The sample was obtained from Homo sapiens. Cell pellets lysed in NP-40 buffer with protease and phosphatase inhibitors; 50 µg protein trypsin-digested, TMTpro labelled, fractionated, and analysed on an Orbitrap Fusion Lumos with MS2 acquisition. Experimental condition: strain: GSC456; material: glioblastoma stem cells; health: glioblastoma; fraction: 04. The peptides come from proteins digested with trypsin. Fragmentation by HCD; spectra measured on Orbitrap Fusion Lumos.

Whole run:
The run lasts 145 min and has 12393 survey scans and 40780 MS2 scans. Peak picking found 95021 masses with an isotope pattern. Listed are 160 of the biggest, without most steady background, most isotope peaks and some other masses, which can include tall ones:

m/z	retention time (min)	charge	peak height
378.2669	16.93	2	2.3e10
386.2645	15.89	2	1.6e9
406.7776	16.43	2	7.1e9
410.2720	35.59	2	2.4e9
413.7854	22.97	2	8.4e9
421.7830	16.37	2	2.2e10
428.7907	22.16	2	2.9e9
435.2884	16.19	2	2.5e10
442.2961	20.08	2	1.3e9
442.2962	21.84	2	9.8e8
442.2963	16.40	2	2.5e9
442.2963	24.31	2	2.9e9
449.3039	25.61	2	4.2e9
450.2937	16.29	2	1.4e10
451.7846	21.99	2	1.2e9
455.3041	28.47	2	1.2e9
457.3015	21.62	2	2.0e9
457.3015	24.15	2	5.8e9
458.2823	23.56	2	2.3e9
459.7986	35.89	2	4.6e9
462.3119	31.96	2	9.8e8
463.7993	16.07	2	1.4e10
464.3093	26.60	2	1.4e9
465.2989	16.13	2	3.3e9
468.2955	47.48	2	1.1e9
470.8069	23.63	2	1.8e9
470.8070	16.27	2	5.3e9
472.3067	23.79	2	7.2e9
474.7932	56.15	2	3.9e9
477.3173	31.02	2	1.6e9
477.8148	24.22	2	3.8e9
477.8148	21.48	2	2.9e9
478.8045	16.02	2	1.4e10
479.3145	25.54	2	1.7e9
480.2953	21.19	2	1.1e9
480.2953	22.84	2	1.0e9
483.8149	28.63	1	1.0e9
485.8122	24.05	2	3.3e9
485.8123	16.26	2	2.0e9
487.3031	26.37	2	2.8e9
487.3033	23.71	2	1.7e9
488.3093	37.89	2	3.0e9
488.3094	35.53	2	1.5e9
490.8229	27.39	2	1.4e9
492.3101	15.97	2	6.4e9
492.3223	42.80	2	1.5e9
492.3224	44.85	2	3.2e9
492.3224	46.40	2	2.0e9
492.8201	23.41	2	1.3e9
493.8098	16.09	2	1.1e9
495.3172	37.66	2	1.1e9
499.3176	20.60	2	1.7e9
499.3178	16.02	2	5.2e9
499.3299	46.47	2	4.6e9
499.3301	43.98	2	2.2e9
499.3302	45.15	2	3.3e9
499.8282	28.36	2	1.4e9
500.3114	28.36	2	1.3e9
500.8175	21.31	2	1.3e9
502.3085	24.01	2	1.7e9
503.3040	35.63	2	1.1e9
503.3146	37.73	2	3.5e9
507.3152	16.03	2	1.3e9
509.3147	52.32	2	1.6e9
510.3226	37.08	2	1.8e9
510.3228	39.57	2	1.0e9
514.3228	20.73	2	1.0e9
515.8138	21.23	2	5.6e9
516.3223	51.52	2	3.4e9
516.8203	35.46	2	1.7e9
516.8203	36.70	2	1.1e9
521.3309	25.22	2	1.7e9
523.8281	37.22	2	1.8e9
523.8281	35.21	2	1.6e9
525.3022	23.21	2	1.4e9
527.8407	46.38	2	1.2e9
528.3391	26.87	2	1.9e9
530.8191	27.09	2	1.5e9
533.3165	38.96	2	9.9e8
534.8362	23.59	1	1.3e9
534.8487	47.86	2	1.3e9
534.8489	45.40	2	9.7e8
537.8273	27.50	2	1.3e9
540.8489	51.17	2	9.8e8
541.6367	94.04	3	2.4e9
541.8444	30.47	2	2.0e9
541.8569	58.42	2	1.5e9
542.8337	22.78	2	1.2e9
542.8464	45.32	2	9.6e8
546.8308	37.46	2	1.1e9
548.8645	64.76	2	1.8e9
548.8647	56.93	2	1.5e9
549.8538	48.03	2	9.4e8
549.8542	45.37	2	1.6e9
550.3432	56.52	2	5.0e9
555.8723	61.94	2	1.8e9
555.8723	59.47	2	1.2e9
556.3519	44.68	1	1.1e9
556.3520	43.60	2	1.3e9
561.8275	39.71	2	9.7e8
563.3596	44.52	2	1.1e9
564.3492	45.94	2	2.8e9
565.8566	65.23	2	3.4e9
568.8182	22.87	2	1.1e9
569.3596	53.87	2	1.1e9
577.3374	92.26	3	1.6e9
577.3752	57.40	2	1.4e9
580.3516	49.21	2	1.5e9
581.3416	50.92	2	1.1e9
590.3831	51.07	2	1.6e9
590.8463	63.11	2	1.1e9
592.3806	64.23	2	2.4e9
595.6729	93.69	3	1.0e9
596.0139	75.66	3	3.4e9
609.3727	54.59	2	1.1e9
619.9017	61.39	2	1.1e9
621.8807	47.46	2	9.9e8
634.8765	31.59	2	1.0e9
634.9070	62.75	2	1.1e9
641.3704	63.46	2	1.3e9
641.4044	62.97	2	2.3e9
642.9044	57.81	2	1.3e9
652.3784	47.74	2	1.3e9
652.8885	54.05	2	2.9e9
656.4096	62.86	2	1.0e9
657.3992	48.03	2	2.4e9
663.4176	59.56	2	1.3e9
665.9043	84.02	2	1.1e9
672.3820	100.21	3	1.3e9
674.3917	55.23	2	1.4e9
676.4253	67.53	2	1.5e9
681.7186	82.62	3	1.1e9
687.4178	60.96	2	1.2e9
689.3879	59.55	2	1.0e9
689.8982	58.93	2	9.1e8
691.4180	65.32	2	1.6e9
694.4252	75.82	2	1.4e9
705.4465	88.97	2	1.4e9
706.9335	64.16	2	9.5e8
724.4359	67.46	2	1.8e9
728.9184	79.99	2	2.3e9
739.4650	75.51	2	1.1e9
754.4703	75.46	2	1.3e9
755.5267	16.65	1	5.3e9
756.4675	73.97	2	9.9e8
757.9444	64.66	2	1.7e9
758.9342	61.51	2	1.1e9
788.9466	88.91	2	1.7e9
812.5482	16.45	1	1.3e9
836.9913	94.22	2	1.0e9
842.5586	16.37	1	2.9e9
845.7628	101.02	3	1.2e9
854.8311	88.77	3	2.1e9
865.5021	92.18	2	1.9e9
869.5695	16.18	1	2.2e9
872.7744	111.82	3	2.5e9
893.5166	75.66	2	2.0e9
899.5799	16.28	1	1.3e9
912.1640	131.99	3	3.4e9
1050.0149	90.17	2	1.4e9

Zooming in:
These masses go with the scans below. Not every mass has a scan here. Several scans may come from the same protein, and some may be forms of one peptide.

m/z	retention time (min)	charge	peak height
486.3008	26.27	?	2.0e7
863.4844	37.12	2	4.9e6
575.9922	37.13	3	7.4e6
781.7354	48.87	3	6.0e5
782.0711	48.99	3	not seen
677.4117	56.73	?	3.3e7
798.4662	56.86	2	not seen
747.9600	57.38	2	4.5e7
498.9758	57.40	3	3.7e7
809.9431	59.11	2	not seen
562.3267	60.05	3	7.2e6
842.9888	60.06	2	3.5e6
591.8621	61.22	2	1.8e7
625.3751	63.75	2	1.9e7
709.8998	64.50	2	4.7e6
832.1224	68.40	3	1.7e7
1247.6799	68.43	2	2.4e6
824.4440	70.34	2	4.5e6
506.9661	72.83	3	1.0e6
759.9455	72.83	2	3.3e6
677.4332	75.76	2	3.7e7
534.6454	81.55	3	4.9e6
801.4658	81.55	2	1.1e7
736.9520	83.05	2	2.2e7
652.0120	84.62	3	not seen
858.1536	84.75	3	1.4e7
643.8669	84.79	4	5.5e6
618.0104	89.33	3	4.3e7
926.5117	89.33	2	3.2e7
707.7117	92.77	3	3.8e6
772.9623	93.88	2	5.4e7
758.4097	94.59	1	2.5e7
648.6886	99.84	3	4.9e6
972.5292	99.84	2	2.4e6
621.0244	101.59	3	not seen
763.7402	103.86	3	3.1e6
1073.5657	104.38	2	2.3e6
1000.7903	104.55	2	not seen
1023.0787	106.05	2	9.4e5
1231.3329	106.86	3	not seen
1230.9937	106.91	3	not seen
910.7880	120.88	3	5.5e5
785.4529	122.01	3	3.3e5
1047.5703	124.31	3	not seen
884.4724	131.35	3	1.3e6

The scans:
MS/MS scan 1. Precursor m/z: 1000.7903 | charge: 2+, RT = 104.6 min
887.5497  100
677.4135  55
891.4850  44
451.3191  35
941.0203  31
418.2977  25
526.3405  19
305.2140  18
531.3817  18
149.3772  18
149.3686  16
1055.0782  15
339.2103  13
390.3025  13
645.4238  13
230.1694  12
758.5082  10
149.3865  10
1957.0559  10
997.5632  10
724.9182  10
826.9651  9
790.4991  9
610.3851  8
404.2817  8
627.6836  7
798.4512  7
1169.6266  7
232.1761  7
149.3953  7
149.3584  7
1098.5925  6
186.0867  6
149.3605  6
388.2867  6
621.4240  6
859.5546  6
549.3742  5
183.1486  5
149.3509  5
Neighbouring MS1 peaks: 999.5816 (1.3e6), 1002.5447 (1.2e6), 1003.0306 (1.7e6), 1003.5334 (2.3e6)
Likeliest peptide: no peptide assigned

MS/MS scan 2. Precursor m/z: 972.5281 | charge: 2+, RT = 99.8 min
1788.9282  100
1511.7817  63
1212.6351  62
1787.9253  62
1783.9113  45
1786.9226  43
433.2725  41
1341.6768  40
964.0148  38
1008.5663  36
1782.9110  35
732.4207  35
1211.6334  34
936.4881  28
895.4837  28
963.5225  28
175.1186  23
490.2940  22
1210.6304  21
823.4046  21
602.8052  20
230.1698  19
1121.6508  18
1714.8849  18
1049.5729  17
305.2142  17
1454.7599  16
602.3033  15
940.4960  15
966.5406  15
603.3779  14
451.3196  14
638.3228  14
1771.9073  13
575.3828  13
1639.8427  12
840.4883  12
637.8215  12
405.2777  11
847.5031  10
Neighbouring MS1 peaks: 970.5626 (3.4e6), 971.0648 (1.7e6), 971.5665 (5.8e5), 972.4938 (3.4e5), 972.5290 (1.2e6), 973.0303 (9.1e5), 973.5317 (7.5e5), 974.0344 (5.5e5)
Likeliest peptide: [+304.2071]-QGIEYILSNQGYVR (firm)
Source protein: Inverted formin-2 (INF2, Q27J81)
Matched peaks: 175.1186 y1, 305.2142 tag ion, 405.2777 a1, 433.2725 b1, 490.2940 b2, 575.3828 a3, 603.3779 b3, 732.4207 b4, 823.4046 y7, 895.4837 b5, 936.4881 y8, 963.5225 prec-H2O++, 964.0148 prec-NH3++, 1008.5663 b6, 1049.5729 y9, 1121.6508 b7, 1212.6351 y10, 1341.6768 y11, 1454.7599 y12, 1511.7817 y13

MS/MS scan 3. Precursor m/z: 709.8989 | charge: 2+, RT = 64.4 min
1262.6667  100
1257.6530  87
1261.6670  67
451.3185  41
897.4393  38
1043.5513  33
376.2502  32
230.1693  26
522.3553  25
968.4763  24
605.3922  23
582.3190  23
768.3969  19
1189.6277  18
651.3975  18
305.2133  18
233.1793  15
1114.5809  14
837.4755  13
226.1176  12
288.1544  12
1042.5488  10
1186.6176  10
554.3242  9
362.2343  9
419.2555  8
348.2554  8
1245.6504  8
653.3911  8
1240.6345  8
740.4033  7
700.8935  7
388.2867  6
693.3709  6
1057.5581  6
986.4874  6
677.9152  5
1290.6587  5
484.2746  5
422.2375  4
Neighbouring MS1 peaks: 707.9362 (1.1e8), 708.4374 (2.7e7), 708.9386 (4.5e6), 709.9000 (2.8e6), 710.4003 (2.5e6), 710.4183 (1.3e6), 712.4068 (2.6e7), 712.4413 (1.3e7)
Likeliest peptide: [+304.2071]-GGYWEAK[+304.2071] (firm)
Source protein: Oxysterol-binding protein 2 (OSBP2, Q969R2)
Matched peaks: 305.2133 tag ion, 362.2343 b1, 419.2555 b2, 451.3185 y1, 522.3553 y2, 554.3242 a3, 582.3190 b3, 651.3975 y3, 700.8935 prec-H2O++, 740.4033 a4, 768.3969 b4, 837.4755 y4, 897.4393 b5, 968.4763 b6, 1057.5581 y6

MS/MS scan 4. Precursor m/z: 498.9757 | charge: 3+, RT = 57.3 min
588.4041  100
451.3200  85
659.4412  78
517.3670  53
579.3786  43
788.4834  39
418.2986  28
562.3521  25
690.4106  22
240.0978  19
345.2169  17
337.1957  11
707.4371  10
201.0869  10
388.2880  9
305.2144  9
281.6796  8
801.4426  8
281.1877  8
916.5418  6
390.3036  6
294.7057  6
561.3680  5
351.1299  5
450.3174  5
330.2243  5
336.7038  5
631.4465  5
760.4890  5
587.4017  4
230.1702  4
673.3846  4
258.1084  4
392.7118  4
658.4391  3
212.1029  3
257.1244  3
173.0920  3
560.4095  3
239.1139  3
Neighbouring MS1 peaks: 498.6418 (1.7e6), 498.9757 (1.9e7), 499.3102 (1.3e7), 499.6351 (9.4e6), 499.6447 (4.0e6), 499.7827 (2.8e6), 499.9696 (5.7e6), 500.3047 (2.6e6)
Likeliest peptide: [+304.2071]-LVAAEQQK[+304.2071] (firm)
Source protein: Mitochondrial import inner membrane translocase subunit Tim8 B (TIMM8B, Q9Y5J9)
Matched peaks: 173.0920 int. AE-CO, 201.0869 int. AE, 240.0978 int. EQ-H2O, 257.1244 int. QQ, 258.1084 int. EQ, 281.6796 y2-NH3++, 305.2144 tag ion, 390.3036 a1, 418.2986 b1, 451.3200 y1, 517.3670 b2, 560.4095 a3, 561.3680 y2-H2O, 562.3521 y2-NH3, 579.3786 y2, 588.4041 b3, 631.4465 a4, 659.4412 b4, 690.4106 y3-NH3, 707.4371 y3, 760.4890 a5, 788.4834 b5, 916.5418 b6

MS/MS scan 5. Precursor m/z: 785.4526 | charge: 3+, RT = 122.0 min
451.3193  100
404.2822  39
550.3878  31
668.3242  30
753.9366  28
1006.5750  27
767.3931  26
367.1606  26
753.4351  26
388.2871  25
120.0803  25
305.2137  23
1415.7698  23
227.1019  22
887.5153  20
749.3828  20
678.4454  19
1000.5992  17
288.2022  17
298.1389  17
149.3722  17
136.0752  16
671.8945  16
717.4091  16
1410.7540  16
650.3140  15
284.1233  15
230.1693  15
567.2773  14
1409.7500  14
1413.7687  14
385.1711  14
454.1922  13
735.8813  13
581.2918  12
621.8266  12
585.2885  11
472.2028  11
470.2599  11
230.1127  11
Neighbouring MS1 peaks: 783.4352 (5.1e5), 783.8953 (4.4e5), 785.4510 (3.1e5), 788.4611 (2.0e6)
Likeliest peptide: [+304.2071]-VPSELGLGEEFTIQVK[+304.2071] (good)
Source protein: Protein-associating with the carboxyl-terminal domain of ezrin (SCYL3, Q8IZE3)
Matched peaks: 120.0803 immonium F, 305.2137 tag ion, 404.2822 b1, 451.3193 y1, 550.3878 y2, 678.4454 y3, 717.4091 b4, 887.5153 b6, 1000.5992 b7

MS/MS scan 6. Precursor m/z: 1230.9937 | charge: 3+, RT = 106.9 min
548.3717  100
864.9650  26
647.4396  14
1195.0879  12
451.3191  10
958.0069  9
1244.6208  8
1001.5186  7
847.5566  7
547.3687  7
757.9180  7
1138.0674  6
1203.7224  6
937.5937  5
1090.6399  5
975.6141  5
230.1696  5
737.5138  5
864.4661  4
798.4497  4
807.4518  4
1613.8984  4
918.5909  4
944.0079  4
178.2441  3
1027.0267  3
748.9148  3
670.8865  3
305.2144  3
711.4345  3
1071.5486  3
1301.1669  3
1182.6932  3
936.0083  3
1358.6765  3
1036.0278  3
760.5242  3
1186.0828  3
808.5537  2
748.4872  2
Likeliest peptide: [+304.2071]-K[+304.2071]AEGSTGTSSVDWSSADNVLDGASLVPK[+304.2071] (firm)
Source protein: Oxysterol-binding protein 2 (OSBP2, Q969R2)
Matched peaks: 305.2144 tag ion, 451.3191 y1, 548.3717 y2, 647.4396 y3, 670.8865 b8++, 737.5138 b1, 748.9148 b10-H2O++, 757.9180 b10++, 760.5242 y4, 798.4497 b11-H2O++, 807.4518 b11++, 808.5537 b2, 847.5566 y5, 864.9650 b12++, 918.5909 y6, 937.5937 b3, 958.0069 b13++, 975.6141 y7, 1001.5186 b14++, 1036.0278 b15-H2O++, 1071.5486 b16-H2O++, 1090.6399 y8, 1138.0674 b17++, 1182.6932 b6, 1186.0828 b18-H2O++, 1195.0879 b18++, 1203.7224 y9, 1244.6208 b19++, 1301.1669 b20++, 1358.6765 b21++, 1613.8984 b11

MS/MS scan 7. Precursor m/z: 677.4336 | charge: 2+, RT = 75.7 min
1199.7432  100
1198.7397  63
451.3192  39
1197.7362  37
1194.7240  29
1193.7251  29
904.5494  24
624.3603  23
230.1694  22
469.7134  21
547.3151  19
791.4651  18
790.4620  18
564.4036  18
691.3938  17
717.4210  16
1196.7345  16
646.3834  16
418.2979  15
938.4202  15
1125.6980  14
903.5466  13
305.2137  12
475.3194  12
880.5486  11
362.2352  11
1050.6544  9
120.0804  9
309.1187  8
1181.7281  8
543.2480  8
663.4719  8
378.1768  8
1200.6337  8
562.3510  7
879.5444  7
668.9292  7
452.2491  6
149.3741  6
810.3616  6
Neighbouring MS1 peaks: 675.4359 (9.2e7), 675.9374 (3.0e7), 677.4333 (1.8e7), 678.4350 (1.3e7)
Likeliest peptide: [+304.2071]-GISEVLK[+304.2071] (firm)
Source protein: DNA ligase 1 (LIG1, P18858)
Matched peaks: 305.2137 tag ion, 362.2352 b1, 451.3192 y1, 475.3194 b2, 562.3510 b3, 564.4036 y2, 663.4719 y3, 691.3938 b4, 790.4620 b5, 791.4651 b5 13C, 879.5444 y5, 903.5466 b6

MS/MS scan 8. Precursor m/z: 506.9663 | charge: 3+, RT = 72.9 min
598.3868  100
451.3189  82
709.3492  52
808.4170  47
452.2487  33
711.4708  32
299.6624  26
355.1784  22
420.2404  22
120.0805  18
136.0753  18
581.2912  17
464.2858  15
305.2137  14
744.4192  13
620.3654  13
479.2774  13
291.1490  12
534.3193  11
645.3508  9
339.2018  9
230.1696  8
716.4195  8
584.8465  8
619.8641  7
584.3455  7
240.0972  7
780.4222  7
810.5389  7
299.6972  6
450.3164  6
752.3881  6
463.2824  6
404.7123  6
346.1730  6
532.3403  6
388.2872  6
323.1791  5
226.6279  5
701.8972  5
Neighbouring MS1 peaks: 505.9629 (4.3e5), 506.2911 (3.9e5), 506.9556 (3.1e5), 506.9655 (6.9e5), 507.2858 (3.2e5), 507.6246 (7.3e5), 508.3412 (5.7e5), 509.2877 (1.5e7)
Likeliest peptide: [+304.2071]-M[+15.9949]EQVIFK[+304.2071] (firm)
Source protein: Actin-related protein 3 (ACTR3, P61158)
Matched peaks: 120.0805 immonium F, 299.6972 y2++, 305.2137 tag ion, 451.3189 y1, 452.2487 b1, 534.3193 y6++, 581.2912 b2, 598.3868 y2, 645.3508 b3-CH4SO, 709.3492 b3, 711.4708 y3, 744.4192 b4-CH4SO, 780.4222 a4, 808.4170 b4, 810.5389 y4

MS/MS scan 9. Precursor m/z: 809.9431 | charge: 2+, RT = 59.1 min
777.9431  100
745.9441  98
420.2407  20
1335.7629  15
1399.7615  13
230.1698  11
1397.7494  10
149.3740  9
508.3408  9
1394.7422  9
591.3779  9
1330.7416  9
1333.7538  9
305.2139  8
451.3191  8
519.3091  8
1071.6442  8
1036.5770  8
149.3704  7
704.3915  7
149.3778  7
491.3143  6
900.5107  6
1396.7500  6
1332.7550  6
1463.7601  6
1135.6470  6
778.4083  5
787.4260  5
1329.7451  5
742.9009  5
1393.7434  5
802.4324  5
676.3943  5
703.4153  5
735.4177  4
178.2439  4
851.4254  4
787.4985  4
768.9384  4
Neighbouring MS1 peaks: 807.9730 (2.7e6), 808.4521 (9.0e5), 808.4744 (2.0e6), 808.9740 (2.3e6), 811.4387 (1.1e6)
Likeliest peptide: [+304.2071]-DVGQM[+15.9949]LM[+15.9949]GK[+304.2071] (good)
Source protein: DNA repair protein SWI5 homolog (SWI5, Q1ZZU3)
Matched peaks: 305.2139 tag ion, 420.2407 b1, 451.3191 y1, 491.3143 a2, 508.3408 y2, 519.3091 b2, 591.3779 y3-CH4SO, 676.3943 a4, 704.3915 b4, 777.9431 prec-CH4SO++, 787.4260 b5-CH4SO, 851.4254 b5, 900.5107 b6-CH4SO, 1036.5770 y7-CH4SO, 1135.6470 y8-CH4SO

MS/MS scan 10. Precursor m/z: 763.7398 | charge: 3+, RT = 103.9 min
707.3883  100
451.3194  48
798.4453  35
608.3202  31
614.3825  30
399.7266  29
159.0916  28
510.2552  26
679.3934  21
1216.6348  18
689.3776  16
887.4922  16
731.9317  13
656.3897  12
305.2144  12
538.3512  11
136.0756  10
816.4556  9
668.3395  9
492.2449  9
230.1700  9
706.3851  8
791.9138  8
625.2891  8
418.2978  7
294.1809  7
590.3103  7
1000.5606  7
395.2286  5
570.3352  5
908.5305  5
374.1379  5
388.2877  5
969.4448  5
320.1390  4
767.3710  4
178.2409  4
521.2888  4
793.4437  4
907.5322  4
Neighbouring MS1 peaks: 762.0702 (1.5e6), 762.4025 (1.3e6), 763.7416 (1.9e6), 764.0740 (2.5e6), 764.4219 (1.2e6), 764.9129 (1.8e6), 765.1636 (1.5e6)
Likeliest peptide: [+304.2071]-SESVPPVTDWAW[+15.9949]YK[+304.2071] (good)
Source protein: Basigin (BSG, P35613)
Matched peaks: 136.0756 immonium Y, 159.0916 immonium W, 294.1809 int. VPP, 305.2144 tag ion, 395.2286 int. PPVT, 451.3194 y1, 510.2552 int. PPVTD, 521.2888 b2, 590.3103 b3-H2O, 608.3202 b3, 614.3825 y2, 679.3934 a4, 689.3776 b4-H2O, 707.3883 b4, 791.9138 y10++, 798.4453 y3-H2O, 816.4556 y3, 887.4922 y4, 1000.5606 b7, 1216.6348 b9

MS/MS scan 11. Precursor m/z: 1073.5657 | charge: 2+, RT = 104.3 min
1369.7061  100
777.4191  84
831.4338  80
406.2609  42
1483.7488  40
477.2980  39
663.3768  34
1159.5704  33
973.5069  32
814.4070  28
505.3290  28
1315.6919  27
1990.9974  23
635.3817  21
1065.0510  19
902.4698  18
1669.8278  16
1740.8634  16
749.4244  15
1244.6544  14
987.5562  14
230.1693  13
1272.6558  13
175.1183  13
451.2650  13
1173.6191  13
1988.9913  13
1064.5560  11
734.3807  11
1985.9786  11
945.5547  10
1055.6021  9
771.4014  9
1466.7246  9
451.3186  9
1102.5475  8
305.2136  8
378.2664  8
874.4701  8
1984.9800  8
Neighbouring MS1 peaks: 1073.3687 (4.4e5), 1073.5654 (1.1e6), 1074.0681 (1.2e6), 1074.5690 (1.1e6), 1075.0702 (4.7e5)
Likeliest peptide: [+304.2071]-TAWNPLGEAAPPGELYR (firm)
Source protein: HIRA-interacting protein 3 (HIRIP3, Q9BW71)
Matched peaks: 175.1183 y1, 305.2136 tag ion, 378.2664 a1, 406.2609 b1, 451.2650 y3, 477.2980 b2, 635.3817 a3, 663.3768 b3, 734.3807 y6, 749.4244 a4, 777.4191 b4, 814.4070 y7-NH3, 831.4338 y7, 874.4701 b5, 902.4698 y8, 973.5069 y9, 987.5562 b6, 1064.5560 prec-H2O++, 1065.0510 prec-NH3++, 1102.5475 y10, 1159.5704 y11, 1173.6191 b8, 1244.6544 b9, 1272.6558 y12, 1315.6919 b10, 1369.7061 y13, 1466.7246 y14-NH3, 1483.7488 y14, 1669.8278 y15, 1740.8634 y16

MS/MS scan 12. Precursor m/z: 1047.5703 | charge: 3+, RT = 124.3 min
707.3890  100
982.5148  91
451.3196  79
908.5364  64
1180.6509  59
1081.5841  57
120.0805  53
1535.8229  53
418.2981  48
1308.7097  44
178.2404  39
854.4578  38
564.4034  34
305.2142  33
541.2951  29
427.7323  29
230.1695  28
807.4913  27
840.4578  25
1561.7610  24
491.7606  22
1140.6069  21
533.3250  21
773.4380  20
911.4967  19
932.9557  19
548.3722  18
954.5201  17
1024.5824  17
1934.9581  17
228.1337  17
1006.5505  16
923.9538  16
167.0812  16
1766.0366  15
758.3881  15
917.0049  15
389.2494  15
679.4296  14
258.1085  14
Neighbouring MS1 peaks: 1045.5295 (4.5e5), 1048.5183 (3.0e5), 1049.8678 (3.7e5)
Likeliest peptide: [+304.2071]-SSLDFQVVQPSLPDSNTITQDLK[+304.2071] (firm)
Source protein: Centrosome-associated protein ALMS1 (ALMS1, Q8TCU4)
Matched peaks: 120.0805 immonium F, 228.1337 int. QV, 305.2142 tag ion, 451.3196 y1, 564.4034 y2, 679.4296 y3, 707.3890 b4, 807.4913 y4, 854.4578 b5, 908.5364 y5, 917.0049 y14++, 954.5201 a6, 982.5148 b6, 1081.5841 b7, 1180.6509 b8, 1308.7097 b9, 1535.8229 y11

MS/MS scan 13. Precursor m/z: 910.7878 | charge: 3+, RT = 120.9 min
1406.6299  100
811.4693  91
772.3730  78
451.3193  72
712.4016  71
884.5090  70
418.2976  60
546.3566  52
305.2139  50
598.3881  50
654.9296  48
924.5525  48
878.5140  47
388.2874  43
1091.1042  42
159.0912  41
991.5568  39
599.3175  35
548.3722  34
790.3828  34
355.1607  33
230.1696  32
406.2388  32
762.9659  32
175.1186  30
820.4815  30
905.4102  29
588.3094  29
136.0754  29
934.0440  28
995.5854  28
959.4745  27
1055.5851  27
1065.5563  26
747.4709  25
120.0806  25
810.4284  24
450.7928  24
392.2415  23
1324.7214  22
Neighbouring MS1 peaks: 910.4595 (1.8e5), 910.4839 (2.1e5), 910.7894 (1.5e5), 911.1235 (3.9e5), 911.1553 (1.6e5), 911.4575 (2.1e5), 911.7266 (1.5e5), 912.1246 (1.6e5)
Likeliest peptide: [+304.2071]-FM[+15.9949]LVLASNQPEQFDW[+15.9949]AINDR (good)
Source protein: ATPase family AAA domain-containing protein 3A (ATAD3A, Q9NVI7)
Matched peaks: 120.0806 immonium F, 159.0912 immonium W, 175.1186 y1, 305.2139 tag ion, 355.1607 int. QPE, 588.3094 y5, 599.3175 b2, 712.4016 b3, 747.4709 b4-CH4SO, 772.3730 y6-H2O, 790.3828 y6, 811.4693 b4, 905.4102 y7, 924.5525 b5, 995.5854 b6, 1324.7214 b9, 1406.6299 y11

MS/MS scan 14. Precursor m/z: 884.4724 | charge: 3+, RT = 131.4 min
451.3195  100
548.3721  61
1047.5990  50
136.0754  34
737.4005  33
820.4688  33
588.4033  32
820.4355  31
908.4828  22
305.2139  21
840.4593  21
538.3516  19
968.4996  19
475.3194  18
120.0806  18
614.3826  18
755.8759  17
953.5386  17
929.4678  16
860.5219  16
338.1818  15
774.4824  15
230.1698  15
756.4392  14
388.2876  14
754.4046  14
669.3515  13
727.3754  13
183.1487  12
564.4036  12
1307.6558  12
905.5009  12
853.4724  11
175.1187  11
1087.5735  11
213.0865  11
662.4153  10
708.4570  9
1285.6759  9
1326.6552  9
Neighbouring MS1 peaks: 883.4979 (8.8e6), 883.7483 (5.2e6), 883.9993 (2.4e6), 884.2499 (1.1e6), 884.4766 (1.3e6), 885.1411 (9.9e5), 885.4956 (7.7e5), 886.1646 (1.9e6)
Likeliest peptide: not identified

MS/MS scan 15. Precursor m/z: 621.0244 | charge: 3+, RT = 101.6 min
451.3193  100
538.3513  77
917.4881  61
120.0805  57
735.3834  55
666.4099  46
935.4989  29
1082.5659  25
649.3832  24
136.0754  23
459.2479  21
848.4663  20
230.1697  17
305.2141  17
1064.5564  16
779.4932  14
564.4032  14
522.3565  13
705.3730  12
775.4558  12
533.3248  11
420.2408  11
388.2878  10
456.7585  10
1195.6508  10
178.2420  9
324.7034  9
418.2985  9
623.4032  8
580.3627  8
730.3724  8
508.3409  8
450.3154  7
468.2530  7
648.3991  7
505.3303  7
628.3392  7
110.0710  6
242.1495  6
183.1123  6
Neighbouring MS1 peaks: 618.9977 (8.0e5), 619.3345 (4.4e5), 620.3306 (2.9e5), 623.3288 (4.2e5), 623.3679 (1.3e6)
Likeliest peptide: [+304.2071]-DISDISFIQSK[+304.2071] (firm)
Source protein: Centrosome-associated protein ALMS1 (ALMS1, Q8TCU4)
Matched peaks: 120.0805 immonium F, 242.1495 int. IQ, 305.2141 tag ion, 324.7034 y3-H2O++, 420.2408 b1, 451.3193 y1, 505.3303 a2, 533.3248 b2, 538.3513 y2, 648.3991 y3-H2O, 649.3832 y3-NH3, 666.4099 y3, 735.3834 b4, 779.4932 y4, 848.4663 b5, 917.4881 b6-H2O, 935.4989 b6, 1064.5564 b7-H2O, 1082.5659 b7, 1195.6508 b8

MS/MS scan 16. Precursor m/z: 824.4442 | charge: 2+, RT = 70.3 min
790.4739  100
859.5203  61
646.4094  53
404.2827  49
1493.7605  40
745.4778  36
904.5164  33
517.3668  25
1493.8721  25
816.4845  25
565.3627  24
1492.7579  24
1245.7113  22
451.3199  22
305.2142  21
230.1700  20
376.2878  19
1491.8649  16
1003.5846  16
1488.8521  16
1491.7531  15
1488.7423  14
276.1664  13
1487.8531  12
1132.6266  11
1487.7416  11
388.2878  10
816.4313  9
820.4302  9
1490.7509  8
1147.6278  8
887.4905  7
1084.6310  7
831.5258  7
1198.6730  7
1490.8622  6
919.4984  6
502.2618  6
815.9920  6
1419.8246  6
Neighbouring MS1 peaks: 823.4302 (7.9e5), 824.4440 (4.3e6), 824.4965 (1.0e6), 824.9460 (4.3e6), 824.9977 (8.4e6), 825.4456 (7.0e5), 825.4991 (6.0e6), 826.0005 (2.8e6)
Likeliest peptide: [+304.2071]-NC[+57.0215]LQVLNPETR (good)
Source protein: Rab9 effector protein with kelch motifs (RABEPK, Q7Z6M1)
Matched peaks: 276.1664 y2, 305.2142 tag ion, 502.2618 y4, 820.4302 b4, 919.4984 b5
Likely co-fragmented peptide: [+304.2071]-VLEVNPQNK[+304.2071] [z=2] - 451.3199 y1, 517.3668 b2, 565.3627 y2, 646.4094 b3, 745.4778 b4, 790.4739 y4, 859.5203 b5, 904.5164 y5, 1003.5846 y6, 1084.6310 b7, 1132.6266 y7, 1198.6730 b8, 1245.7113 y8

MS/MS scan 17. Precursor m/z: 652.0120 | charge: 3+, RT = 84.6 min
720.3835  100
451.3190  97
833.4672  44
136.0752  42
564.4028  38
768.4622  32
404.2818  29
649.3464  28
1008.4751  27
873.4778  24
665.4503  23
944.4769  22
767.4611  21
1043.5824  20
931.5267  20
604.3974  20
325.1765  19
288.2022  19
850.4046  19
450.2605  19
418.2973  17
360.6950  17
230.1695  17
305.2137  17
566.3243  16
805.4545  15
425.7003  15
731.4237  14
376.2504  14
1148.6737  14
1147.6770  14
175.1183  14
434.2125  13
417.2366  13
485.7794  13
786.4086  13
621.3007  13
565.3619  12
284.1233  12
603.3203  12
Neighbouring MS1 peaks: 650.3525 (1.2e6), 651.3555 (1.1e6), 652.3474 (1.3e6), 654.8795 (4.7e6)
Likeliest peptide: [+304.2071]-DTQALLSATQAM[+15.9949]DLR (firm)
Source protein: Solute carrier family 26 member 6 (SLC26A6, Q9BXS9)
Matched peaks: 175.1183 y1, 288.2022 y2, 305.2137 tag ion, 621.3007 y5, 649.3464 b3, 720.3835 b4, 786.4086 y7-CH4SO, 833.4672 b5, 850.4046 y7, 944.4769 y9-CH4SO, 1008.4751 y9

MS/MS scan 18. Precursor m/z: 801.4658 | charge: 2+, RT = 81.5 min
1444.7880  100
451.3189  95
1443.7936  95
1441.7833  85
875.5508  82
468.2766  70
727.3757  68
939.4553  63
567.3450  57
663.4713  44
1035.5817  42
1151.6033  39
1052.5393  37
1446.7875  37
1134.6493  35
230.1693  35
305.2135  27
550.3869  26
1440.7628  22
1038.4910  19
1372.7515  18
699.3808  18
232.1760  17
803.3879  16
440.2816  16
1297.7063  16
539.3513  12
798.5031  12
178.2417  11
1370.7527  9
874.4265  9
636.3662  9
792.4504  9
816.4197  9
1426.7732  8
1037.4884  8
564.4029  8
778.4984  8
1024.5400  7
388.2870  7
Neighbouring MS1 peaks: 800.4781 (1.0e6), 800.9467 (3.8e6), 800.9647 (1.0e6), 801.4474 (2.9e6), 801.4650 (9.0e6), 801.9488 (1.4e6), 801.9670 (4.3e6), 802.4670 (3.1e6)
Likeliest peptide: [+304.2071]-YVC[+57.0215]PDLVK[+304.2071] (firm)
Source protein: Actin-related protein 3 (ACTR3, P61158)
Matched peaks: 305.2135 tag ion, 440.2816 a1, 451.3189 y1, 468.2766 b1, 539.3513 a2, 550.3869 y2, 567.3450 b2, 663.4713 y3, 699.3808 a3, 727.3757 b3, 778.4984 y4, 792.4504 prec-H2O++, 875.5508 y5, 939.4553 b5, 1024.5400 a6, 1035.5817 y6, 1052.5393 b6, 1134.6493 y7, 1151.6033 b7

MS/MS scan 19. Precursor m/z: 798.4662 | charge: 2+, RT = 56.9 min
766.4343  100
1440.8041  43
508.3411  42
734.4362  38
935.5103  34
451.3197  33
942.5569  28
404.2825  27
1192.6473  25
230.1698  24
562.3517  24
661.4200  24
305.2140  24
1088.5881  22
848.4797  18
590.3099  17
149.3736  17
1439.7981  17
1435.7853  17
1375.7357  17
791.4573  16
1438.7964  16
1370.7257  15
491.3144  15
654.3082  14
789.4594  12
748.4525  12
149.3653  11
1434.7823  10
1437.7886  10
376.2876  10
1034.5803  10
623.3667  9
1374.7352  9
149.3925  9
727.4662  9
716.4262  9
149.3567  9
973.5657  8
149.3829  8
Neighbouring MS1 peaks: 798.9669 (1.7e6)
Likeliest peptide: [+304.2071]-VSAVSGPADGK[+304.2071] (firm)
Source protein: Centrosome-associated protein ALMS1 (ALMS1, Q8TCU4)
Matched peaks: 305.2140 tag ion, 376.2876 a1, 404.2825 b1, 451.3197 y1, 491.3144 b2, 508.3411 y2, 562.3517 b3, 623.3667 y3, 661.4200 b4, 748.4525 b5, 789.4594 prec-H2O++, 791.4573 y5, 848.4797 y6, 935.5103 y7, 973.5657 b8, 1034.5803 y8, 1088.5881 b9, 1192.6473 y10

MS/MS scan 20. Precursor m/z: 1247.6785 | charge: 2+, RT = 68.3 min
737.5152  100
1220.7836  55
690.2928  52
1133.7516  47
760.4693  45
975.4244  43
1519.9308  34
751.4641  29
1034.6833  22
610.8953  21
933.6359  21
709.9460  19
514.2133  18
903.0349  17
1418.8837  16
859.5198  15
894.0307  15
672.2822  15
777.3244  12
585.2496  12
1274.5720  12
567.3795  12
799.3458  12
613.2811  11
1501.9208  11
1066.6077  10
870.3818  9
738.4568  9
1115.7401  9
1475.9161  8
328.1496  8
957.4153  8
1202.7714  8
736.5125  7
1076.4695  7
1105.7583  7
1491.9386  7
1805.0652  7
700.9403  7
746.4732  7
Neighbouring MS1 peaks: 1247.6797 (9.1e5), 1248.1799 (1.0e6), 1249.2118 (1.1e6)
Likeliest peptide: [+304.2071]-K[+304.2071]PVTVSPTTPTSPTEGEAS (firm)
Source protein: Cytoplasmic dynein 1 light intermediate chain 1 (DYNC1LI1, Q9Y6G9)
Matched peaks: 328.1496 int. PTE, 514.2133 int. PTEGE, 585.2496 int. PTEGEA, 613.2811 int. PTSPTE, 672.2822 y7-H2O, 690.2928 y7, 737.5152 b1, 751.4641 b9-H2O++, 760.4693 b9++, 777.3244 y8, 859.5198 b11++, 894.0307 b12-H2O++, 903.0349 b12++, 933.6359 b3, 957.4153 y10-H2O, 975.4244 y10, 1034.6833 b4, 1066.6077 b15++, 1076.4695 y11, 1105.7583 a5, 1115.7401 b5-H2O, 1133.7516 b5, 1202.7714 b6-H2O, 1220.7836 b6, 1274.5720 y13, 1418.8837 b8, 1491.9386 a9, 1501.9208 b9-H2O, 1519.9308 b9, 1805.0652 b12

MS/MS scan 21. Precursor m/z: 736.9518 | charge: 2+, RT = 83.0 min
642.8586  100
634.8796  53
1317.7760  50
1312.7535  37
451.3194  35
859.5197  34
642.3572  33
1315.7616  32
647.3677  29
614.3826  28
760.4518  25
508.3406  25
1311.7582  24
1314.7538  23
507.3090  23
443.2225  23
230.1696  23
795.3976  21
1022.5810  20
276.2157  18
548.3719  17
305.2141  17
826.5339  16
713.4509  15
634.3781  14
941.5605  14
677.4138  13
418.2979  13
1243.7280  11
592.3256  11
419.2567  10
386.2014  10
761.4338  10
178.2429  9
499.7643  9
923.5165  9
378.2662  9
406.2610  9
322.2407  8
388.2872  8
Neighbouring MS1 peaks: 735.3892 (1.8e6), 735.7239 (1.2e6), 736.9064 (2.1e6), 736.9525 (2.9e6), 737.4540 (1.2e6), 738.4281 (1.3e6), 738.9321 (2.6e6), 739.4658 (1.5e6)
Likeliest peptide: [+304.2071]-NIDLVYK[+304.2071] (firm)
Source protein: Cytoplasmic dynein 1 light intermediate chain 1 (DYNC1LI1, Q9Y6G9)
Matched peaks: 305.2141 tag ion, 419.2567 b1, 451.3194 y1, 614.3826 y2, 647.3677 b3, 713.4509 y3, 760.4518 b4, 826.5339 y4, 859.5197 b5, 941.5605 y5, 1022.5810 b6

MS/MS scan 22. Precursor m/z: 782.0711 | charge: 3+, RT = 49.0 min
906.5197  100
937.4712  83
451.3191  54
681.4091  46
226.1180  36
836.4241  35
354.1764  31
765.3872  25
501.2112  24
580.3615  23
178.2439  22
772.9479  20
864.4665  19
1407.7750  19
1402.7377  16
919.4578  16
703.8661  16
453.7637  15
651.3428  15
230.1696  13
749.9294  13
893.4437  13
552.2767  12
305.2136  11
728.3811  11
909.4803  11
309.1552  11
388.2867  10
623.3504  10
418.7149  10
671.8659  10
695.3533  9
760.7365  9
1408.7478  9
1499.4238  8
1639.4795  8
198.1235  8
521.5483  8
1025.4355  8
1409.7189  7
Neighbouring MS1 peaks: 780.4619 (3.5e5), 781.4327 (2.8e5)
Likeliest peptide: [+304.2071]-C[+57.0215]SVNATPQQM[+15.9949]PQTEK[+304.2071] with an M+1 precursor (firm)
Source protein: Presequence protease, mitochondrial (PITRM1, Q5JRX3)
Matched peaks: 198.1235 int. PQ-CO, 226.1180 int. PQ, 305.2136 tag ion, 354.1764 int. PQQ, 451.3191 y1, 453.7637 y5++, 501.2112 int. PQQM[+15.9949], 552.2767 b2, 580.3615 y2, 623.3504 a3, 651.3428 b3, 671.8659 y9-CH4SO++, 681.4091 y3, 695.3533 y9-NH3++, 703.8661 y9++, 765.3872 b4, 836.4241 b5, 906.5197 y5, 909.4803 a6, 919.4578 b6-H2O, 937.4712 b6

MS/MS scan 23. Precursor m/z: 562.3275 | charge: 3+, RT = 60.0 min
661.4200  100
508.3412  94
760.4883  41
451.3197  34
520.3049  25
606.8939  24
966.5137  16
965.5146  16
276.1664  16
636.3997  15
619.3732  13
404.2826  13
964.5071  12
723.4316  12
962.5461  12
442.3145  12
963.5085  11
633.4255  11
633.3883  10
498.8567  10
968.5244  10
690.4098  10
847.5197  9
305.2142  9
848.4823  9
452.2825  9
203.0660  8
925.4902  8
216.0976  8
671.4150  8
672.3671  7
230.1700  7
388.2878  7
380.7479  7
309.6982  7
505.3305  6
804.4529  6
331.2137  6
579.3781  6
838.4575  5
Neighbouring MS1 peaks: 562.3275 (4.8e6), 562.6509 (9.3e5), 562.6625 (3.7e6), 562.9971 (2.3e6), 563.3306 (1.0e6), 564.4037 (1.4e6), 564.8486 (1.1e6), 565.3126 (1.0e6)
Likeliest peptide: [+304.2071]-VTGVVSDSQGK[+304.2071] (firm)
Source protein: Oxysterol-binding protein 2 (OSBP2, Q969R2)
Matched peaks: 203.0660 int. SD, 216.0976 int. SQ, 305.2142 tag ion, 404.2826 b1, 451.3197 y1, 505.3305 b2, 508.3412 y2, 619.3732 y3-NH3, 633.4255 a4, 636.3997 y3, 661.4200 b4, 723.4316 y4, 760.4883 b5, 838.4575 y5, 847.5197 b6, 925.4902 y6, 962.5461 b7

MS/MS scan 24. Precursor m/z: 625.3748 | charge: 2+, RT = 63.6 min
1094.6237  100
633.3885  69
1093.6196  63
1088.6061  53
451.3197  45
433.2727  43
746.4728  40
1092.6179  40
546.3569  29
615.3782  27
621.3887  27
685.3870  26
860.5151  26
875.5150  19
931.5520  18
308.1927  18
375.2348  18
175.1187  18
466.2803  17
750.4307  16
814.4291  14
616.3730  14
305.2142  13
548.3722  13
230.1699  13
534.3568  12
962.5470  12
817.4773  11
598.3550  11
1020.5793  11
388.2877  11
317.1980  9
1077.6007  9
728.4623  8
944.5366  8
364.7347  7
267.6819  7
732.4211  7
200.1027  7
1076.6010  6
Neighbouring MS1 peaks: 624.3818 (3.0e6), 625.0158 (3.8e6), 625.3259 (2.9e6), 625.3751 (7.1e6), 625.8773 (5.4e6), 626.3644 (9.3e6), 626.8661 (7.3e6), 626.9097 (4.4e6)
Likeliest peptide: [+304.2071]-QTVLESIR (firm)
Source protein: ATPase family AAA domain-containing protein 3A (ATAD3A, Q9NVI7) (or a close relative)
Matched peaks: 175.1187 y1, 305.2142 tag ion, 375.2348 y3, 433.2727 b1, 615.3782 b3-H2O, 616.3730 prec-H2O++, 633.3885 b3, 728.4623 b4-H2O, 746.4728 b4, 817.4773 y7, 875.5150 b5, 944.5366 b6-H2O, 962.5470 b6

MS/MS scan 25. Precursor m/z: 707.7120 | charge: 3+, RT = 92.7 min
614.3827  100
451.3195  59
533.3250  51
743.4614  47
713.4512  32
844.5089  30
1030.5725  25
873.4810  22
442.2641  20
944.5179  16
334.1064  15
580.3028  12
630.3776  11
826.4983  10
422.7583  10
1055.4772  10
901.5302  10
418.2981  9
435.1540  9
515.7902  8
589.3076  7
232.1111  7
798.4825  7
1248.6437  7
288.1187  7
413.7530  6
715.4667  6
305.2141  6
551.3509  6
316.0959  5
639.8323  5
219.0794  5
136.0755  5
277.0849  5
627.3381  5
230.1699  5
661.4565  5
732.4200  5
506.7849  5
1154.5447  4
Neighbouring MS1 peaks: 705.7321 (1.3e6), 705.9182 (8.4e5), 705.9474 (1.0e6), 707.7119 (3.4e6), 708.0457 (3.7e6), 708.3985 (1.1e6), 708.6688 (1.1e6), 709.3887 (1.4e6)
Likeliest peptide: [+304.2071]-LDPLTGEM[+15.9949]AC[+57.0215]VYK[+304.2071] (firm)
Source protein: Oxysterol-binding protein 2 (OSBP2, Q969R2)
Matched peaks: 136.0755 immonium Y, 219.0794 int. M[+15.9949]A, 277.0849 int. EM[+15.9949], 288.1187 int. TGE, 305.2141 tag ion, 316.0959 int. GEM[+15.9949]-H2O, 334.1064 int. GEM[+15.9949], 418.2981 b1, 435.1540 int. TGEM[+15.9949], 451.3195 y1, 533.3250 b2, 614.3827 y2, 630.3776 b3, 713.4512 y3, 715.4667 a4, 743.4614 b4, 826.4983 b5-H2O, 844.5089 b5, 873.4810 y4, 901.5302 b6, 944.5179 y5, 1030.5725 b7, 1248.6437 b9

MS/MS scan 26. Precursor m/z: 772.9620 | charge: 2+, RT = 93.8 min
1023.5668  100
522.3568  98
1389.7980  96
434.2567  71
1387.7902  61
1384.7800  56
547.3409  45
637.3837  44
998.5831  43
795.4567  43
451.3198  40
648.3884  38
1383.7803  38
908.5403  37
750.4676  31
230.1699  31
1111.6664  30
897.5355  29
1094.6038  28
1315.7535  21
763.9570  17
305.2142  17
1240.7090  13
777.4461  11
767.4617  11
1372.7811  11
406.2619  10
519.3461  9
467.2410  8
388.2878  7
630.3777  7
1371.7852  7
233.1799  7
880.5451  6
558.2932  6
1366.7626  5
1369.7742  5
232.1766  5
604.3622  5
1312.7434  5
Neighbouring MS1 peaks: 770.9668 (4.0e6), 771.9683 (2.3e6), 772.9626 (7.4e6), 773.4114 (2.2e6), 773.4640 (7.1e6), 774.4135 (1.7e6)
Likeliest peptide: [+304.2071]-EITFLDAK[+304.2071] (firm)
Source protein: Inverted formin-2 (INF2, Q27J81)
Matched peaks: 305.2142 tag ion, 406.2619 a1, 434.2567 b1, 451.3198 y1, 519.3461 a2, 522.3568 y2, 547.3409 b2, 630.3777 b3-H2O, 637.3837 y3, 648.3884 b3, 750.4676 y4, 763.9570 prec-H2O++, 767.4617 a4, 777.4461 b4-H2O, 795.4567 b4, 880.5451 a5, 897.5355 y5, 908.5403 b5, 998.5831 y6, 1023.5668 b6, 1094.6038 b7, 1111.6664 y7

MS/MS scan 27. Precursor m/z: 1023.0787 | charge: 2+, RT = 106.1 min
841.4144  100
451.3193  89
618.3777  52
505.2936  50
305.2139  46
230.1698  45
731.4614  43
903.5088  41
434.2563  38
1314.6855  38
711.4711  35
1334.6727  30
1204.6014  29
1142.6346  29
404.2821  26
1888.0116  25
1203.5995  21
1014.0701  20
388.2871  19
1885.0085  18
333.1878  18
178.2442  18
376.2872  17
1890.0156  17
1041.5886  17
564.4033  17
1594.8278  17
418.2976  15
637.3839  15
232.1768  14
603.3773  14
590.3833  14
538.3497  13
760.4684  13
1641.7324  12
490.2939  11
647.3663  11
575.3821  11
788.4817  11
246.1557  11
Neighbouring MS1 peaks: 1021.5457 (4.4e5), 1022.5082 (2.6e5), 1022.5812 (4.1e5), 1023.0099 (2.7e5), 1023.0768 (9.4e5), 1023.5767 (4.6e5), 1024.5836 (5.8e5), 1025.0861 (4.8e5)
Likeliest peptide: [+304.2071]-EALLGDTGTGDFLK[+304.2071] (firm)
Source protein: Acetyl-coenzyme A transporter 1 (SLC33A1, O00400)
Matched peaks: 305.2139 tag ion, 434.2563 b1, 451.3193 y1, 505.2936 b2, 564.4033 y2, 590.3833 a3, 618.3777 b3, 711.4711 y3, 731.4614 b4, 788.4817 b5, 903.5088 b6, 1014.0701 prec-H2O++, 1041.5886 y7, 1142.6346 y8, 1314.6855 y10, 1334.6727 b11, 1594.8278 b13

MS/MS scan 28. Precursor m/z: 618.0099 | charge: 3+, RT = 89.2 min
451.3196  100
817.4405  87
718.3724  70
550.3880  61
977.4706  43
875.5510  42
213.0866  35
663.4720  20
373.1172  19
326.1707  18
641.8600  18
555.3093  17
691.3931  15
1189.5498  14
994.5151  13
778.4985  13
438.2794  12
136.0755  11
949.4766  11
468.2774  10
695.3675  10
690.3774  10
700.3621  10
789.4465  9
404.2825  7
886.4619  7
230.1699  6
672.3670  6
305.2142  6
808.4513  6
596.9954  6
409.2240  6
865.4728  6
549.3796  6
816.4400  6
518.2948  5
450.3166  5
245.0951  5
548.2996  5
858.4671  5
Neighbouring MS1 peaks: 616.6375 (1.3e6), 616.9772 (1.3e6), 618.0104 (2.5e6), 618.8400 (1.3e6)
Compared with scan 18, the neutral mass is about 250.09 Da heavier. The peaks in common include scan 18's b1, y1, y2, y3, y4 and y5. Moved by the same mass: that scan's b2 to 817.4405 (b4 here), b3 to 977.4706 (b5 here), b5 to 1189.5498 (b7 here).
Likeliest peptide: [+304.2071]-YSYVC[+57.0215]PDLVK[+304.2071] (firm)
Source protein: Actin-related protein 3 (ACTR3, P61158)
Matched peaks: 136.0755 immonium Y, 213.0866 int. PD, 305.2142 tag ion, 326.1707 int. PDL, 373.1172 int. C[+57.0215]PD, 438.2794 y5++, 451.3196 y1, 468.2774 b1, 518.2948 y6++, 550.3880 y2, 555.3093 b2, 663.4720 y3, 690.3774 a3, 700.3621 b3-H2O, 718.3724 b3, 778.4985 y4, 789.4465 a4, 817.4405 b4, 875.5510 y5, 949.4766 a5, 977.4706 b5, 1189.5498 b7

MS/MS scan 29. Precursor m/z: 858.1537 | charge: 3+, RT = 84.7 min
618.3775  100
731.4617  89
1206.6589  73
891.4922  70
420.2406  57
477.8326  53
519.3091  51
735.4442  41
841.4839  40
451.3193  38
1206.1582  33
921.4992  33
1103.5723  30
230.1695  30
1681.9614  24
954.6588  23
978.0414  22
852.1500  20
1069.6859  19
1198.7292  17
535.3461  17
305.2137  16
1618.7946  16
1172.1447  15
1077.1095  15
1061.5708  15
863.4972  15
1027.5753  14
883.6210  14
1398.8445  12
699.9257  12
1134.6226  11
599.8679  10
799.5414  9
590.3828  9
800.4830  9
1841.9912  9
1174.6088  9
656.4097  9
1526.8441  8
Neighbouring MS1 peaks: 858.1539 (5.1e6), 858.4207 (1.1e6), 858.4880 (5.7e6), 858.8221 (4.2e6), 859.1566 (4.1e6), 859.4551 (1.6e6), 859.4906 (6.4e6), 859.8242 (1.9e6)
Likeliest peptide: [+304.2071]-DVVIC[+57.0215]PDASLEDAK[+304.2071]K[+304.2071] (firm)
Source protein: Parkinson disease protein 7 (PARK7, Q99497)
Matched peaks: 305.2137 tag ion, 420.2406 b1, 451.3193 y1, 477.8326 y3++, 519.3091 b2, 535.3461 y4++, 590.3828 a3, 599.8679 y5++, 618.3775 b3, 656.4097 y6++, 699.9257 y7++, 731.4617 b4, 735.4442 y8++, 841.4839 y10++, 852.1500 prec-H2O+++, 863.4972 a5, 883.6210 y2, 891.4922 b5, 921.4992 y11++, 954.6588 y3, 978.0414 y12++, 1027.5753 y13++, 1061.5708 b14++, 1069.6859 y4, 1077.1095 y14++, 1103.5723 b7, 1174.6088 b8, 1198.7292 y5, 1398.8445 y7, 1618.7946 b12, 1681.9614 y10, 1841.9912 y11

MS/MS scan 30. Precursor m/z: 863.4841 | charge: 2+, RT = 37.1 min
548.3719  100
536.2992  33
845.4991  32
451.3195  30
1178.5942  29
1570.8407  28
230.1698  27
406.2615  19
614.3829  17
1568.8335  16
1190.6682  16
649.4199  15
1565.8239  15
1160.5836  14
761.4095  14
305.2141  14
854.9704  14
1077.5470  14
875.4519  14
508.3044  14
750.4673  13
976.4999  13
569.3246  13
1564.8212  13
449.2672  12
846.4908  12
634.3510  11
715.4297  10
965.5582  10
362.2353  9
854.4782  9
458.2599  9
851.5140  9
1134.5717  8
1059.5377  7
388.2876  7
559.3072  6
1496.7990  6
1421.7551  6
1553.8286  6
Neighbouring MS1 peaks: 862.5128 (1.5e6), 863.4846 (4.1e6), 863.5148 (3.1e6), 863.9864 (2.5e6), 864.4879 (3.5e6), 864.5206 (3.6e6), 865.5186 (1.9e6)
Likeliest peptide: [+304.2071]-GSSPQNTTTPK[+304.2071] (firm)
Source protein: Inverted formin-2 (INF2, Q27J81)
Matched peaks: 305.2141 tag ion, 362.2353 b1, 449.2672 b2, 451.3195 y1, 508.3044 a3, 536.2992 b3, 548.3719 y2, 649.4199 y3, 750.4673 y4, 761.4095 b5, 851.5140 y5, 854.4782 prec-H2O++, 854.9704 prec-NH3++, 875.4519 b6, 965.5582 y6, 976.4999 b7, 1059.5377 b8-H2O, 1077.5470 b8, 1160.5836 b9-H2O, 1178.5942 b9, 1190.6682 y8

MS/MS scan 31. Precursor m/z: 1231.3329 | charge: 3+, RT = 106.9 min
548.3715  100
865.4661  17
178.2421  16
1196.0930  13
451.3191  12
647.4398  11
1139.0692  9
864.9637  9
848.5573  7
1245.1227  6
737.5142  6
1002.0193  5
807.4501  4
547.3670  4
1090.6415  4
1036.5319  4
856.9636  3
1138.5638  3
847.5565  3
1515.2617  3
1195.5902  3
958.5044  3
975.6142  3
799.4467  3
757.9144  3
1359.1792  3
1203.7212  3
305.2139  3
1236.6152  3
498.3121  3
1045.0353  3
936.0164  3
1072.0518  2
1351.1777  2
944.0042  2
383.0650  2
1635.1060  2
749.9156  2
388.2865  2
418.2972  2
Likeliest peptide: [+304.2071]-K[+304.2071]AEGSTGTSSVDWSSADN[+0.9840]VLDGASLVPK[+304.2071] (tentative); alternatively [+304.2071]-K[+304.2071]AEGSTGTSSVDWSSADNVLDGASLVPK[+304.2071] with an M+1 precursor (tentative)
A deamidated peptide is hard to tell from a heavier isotope of the unmodified one.
Source protein: Oxysterol-binding protein 2 (OSBP2, Q969R2)
Matched peaks under the best match: 305.2139 tag ion, 451.3191 y1, 548.3715 y2, 647.4398 y3, 737.5142 b1, 757.9144 b10++, 807.4501 b11++, 847.5565 y5, 864.9637 b12++, 865.4661 b12++ 13C, 975.6142 y7, 1036.5319 b15-NH3++, 1045.0353 b15++, 1090.6415 y8, 1195.5902 b18++, 1203.7212 y9, 1245.1227 b19++, 1359.1792 b21++

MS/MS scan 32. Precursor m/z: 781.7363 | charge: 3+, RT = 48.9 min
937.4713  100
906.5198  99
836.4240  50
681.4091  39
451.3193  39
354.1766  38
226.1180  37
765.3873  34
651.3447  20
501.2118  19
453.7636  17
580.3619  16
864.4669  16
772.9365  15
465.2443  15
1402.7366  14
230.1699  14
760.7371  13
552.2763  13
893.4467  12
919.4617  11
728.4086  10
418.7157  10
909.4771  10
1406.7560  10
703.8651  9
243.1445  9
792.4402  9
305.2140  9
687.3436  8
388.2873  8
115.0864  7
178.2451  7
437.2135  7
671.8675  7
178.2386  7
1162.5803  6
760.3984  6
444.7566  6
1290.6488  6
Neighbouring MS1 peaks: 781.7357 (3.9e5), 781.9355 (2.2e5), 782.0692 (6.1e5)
Likeliest peptide: [+304.2071]-C[+57.0215]SVNATPQQM[+15.9949]PQTEK[+304.2071] (firm)
Source protein: Presequence protease, mitochondrial (PITRM1, Q5JRX3)
Matched peaks: 226.1180 int. PQ, 305.2140 tag ion, 354.1766 int. PQQ, 444.7566 y5-H2O++, 451.3193 y1, 453.7636 y5++, 465.2443 b1, 501.2118 int. PQQM[+15.9949], 552.2763 b2, 580.3619 y2, 651.3447 b3, 671.8675 y9-CH4SO++, 681.4091 y3, 703.8651 y9++, 760.3984 prec-CH4SO+++, 760.7371 prec-CH4SO+++ 13C, 765.3873 b4, 792.4402 y4-NH3, 836.4240 b5, 906.5198 y5, 909.4771 a6, 919.4617 b6-H2O, 937.4713 b6, 1162.5803 b8, 1290.6488 b9

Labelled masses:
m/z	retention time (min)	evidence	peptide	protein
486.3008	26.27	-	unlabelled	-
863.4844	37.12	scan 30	[+304.2071]-GSSPQNTTTPK[+304.2071]	INF2
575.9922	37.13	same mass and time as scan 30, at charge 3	[+304.2071]-GSSPQNTTTPK[+304.2071]	INF2
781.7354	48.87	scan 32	[+304.2071]-C[+57.0215]SVNATPQQM[+15.9949]PQTEK[+304.2071]	PITRM1
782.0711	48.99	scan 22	[+304.2071]-C[+57.0215]SVNATPQQM[+15.9949]PQTEK[+304.2071] with an M+1 precursor	PITRM1
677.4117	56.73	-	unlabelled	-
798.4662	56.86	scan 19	[+304.2071]-VSAVSGPADGK[+304.2071]	ALMS1
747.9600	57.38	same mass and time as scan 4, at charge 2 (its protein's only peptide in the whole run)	[+304.2071]-LVAAEQQK[+304.2071]	TIMM8B (rests on one peptide)
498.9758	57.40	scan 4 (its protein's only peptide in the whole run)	[+304.2071]-LVAAEQQK[+304.2071]	TIMM8B (rests on one peptide)
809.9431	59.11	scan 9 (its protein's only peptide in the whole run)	[+304.2071]-DVGQM[+15.9949]LM[+15.9949]GK[+304.2071]	SWI5 (rests on one peptide)
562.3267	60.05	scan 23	[+304.2071]-VTGVVSDSQGK[+304.2071]	OSBP2
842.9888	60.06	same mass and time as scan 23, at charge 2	[+304.2071]-VTGVVSDSQGK[+304.2071]	OSBP2
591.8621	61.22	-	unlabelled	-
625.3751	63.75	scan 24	[+304.2071]-QTVLESIR	ATAD3A (or a close relative)
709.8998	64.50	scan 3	[+304.2071]-GGYWEAK[+304.2071]	OSBP2
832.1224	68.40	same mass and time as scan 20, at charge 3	[+304.2071]-K[+304.2071]PVTVSPTTPTSPTEGEAS	DYNC1LI1
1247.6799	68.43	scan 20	[+304.2071]-K[+304.2071]PVTVSPTTPTSPTEGEAS	DYNC1LI1
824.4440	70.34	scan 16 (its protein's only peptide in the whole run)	[+304.2071]-NC[+57.0215]LQVLNPETR	RABEPK (rests on one peptide)
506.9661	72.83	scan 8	[+304.2071]-M[+15.9949]EQVIFK[+304.2071]	ACTR3
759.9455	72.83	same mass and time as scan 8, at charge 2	[+304.2071]-M[+15.9949]EQVIFK[+304.2071]	ACTR3
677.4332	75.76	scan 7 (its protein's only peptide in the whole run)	[+304.2071]-GISEVLK[+304.2071]	LIG1 (rests on one peptide)
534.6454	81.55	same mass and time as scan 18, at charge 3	[+304.2071]-YVC[+57.0215]PDLVK[+304.2071]	ACTR3
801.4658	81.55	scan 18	[+304.2071]-YVC[+57.0215]PDLVK[+304.2071]	ACTR3
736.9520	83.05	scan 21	[+304.2071]-NIDLVYK[+304.2071]	DYNC1LI1
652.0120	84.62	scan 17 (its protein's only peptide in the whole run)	[+304.2071]-DTQALLSATQAM[+15.9949]DLR	SLC26A6 (rests on one peptide)
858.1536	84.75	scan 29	[+304.2071]-DVVIC[+57.0215]PDASLEDAK[+304.2071]K[+304.2071]	PARK7
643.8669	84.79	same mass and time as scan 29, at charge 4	[+304.2071]-DVVIC[+57.0215]PDASLEDAK[+304.2071]K[+304.2071]	PARK7
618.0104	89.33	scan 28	[+304.2071]-YSYVC[+57.0215]PDLVK[+304.2071]	ACTR3
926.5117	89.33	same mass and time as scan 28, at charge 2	[+304.2071]-YSYVC[+57.0215]PDLVK[+304.2071]	ACTR3
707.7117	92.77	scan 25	[+304.2071]-LDPLTGEM[+15.9949]AC[+57.0215]VYK[+304.2071]	OSBP2
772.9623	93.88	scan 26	[+304.2071]-EITFLDAK[+304.2071]	INF2
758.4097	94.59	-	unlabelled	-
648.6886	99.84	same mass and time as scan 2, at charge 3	[+304.2071]-QGIEYILSNQGYVR	INF2
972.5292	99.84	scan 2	[+304.2071]-QGIEYILSNQGYVR	INF2
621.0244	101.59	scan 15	[+304.2071]-DISDISFIQSK[+304.2071]	ALMS1
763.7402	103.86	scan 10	[+304.2071]-SESVPPVTDWAW[+15.9949]YK[+304.2071]	BSG
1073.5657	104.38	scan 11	[+304.2071]-TAWNPLGEAAPPGELYR	HIRIP3
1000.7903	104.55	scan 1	unlabelled	-
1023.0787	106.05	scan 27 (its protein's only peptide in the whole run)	[+304.2071]-EALLGDTGTGDFLK[+304.2071]	SLC33A1 (rests on one peptide)
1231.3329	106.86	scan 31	[+304.2071]-K[+304.2071]AEGSTGTSSVDWSSADN[+0.9840]VLDGASLVPK[+304.2071] (uncertain)	OSBP2
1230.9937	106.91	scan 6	[+304.2071]-K[+304.2071]AEGSTGTSSVDWSSADNVLDGASLVPK[+304.2071]	OSBP2
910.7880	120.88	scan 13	[+304.2071]-FM[+15.9949]LVLASNQPEQFDW[+15.9949]AINDR	ATAD3A
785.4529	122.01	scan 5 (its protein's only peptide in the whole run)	[+304.2071]-VPSELGLGEEFTIQVK[+304.2071]	SCYL3 (rests on one peptide)
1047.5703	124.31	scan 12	[+304.2071]-SSLDFQVVQPSLPDSNTITQDLK[+304.2071]	ALMS1
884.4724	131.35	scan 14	unlabelled	-

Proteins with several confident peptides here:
- Scans 2, 26 and 30: 3 peptides of Inverted formin-2 (INF2, Q27J81). These scans cover residues 113-126, 370-380 and 629-636 of its 1249 residues.
- Scans 3, 6, 23, 25 and 31: 4 peptides of Oxysterol-binding protein 2 (OSBP2, Q969R2). These scans cover residues 475-502, 731-741 and 885-904 of its 916 residues.
- Scans 8, 18 and 28: 3 peptides of Actin-related protein 3 (ACTR3, P61158). These scans cover residues 93-99 and 231-240 of its 418 residues.
- Scans 12, 15 and 19: 3 peptides of Centrosome-associated protein ALMS1 (ALMS1, Q8TCU4). These scans cover residues 837-847, 2288-2298 and 3121-3143 of its 4168 residues.
- Scans 13 and 24: 2 peptides of ATPase family AAA domain-containing protein 3A (ATAD3A, Q9NVI7). These scans cover residues 220-227 and 447-466 of its 586 residues. 1 of the peptides could also come from a close relative.
- Scans 20 and 21: 2 peptides of Cytoplasmic dynein 1 light intermediate chain 1 (DYNC1LI1, Q9Y6G9). These scans cover residues 292-298 and 505-523 of its 523 residues.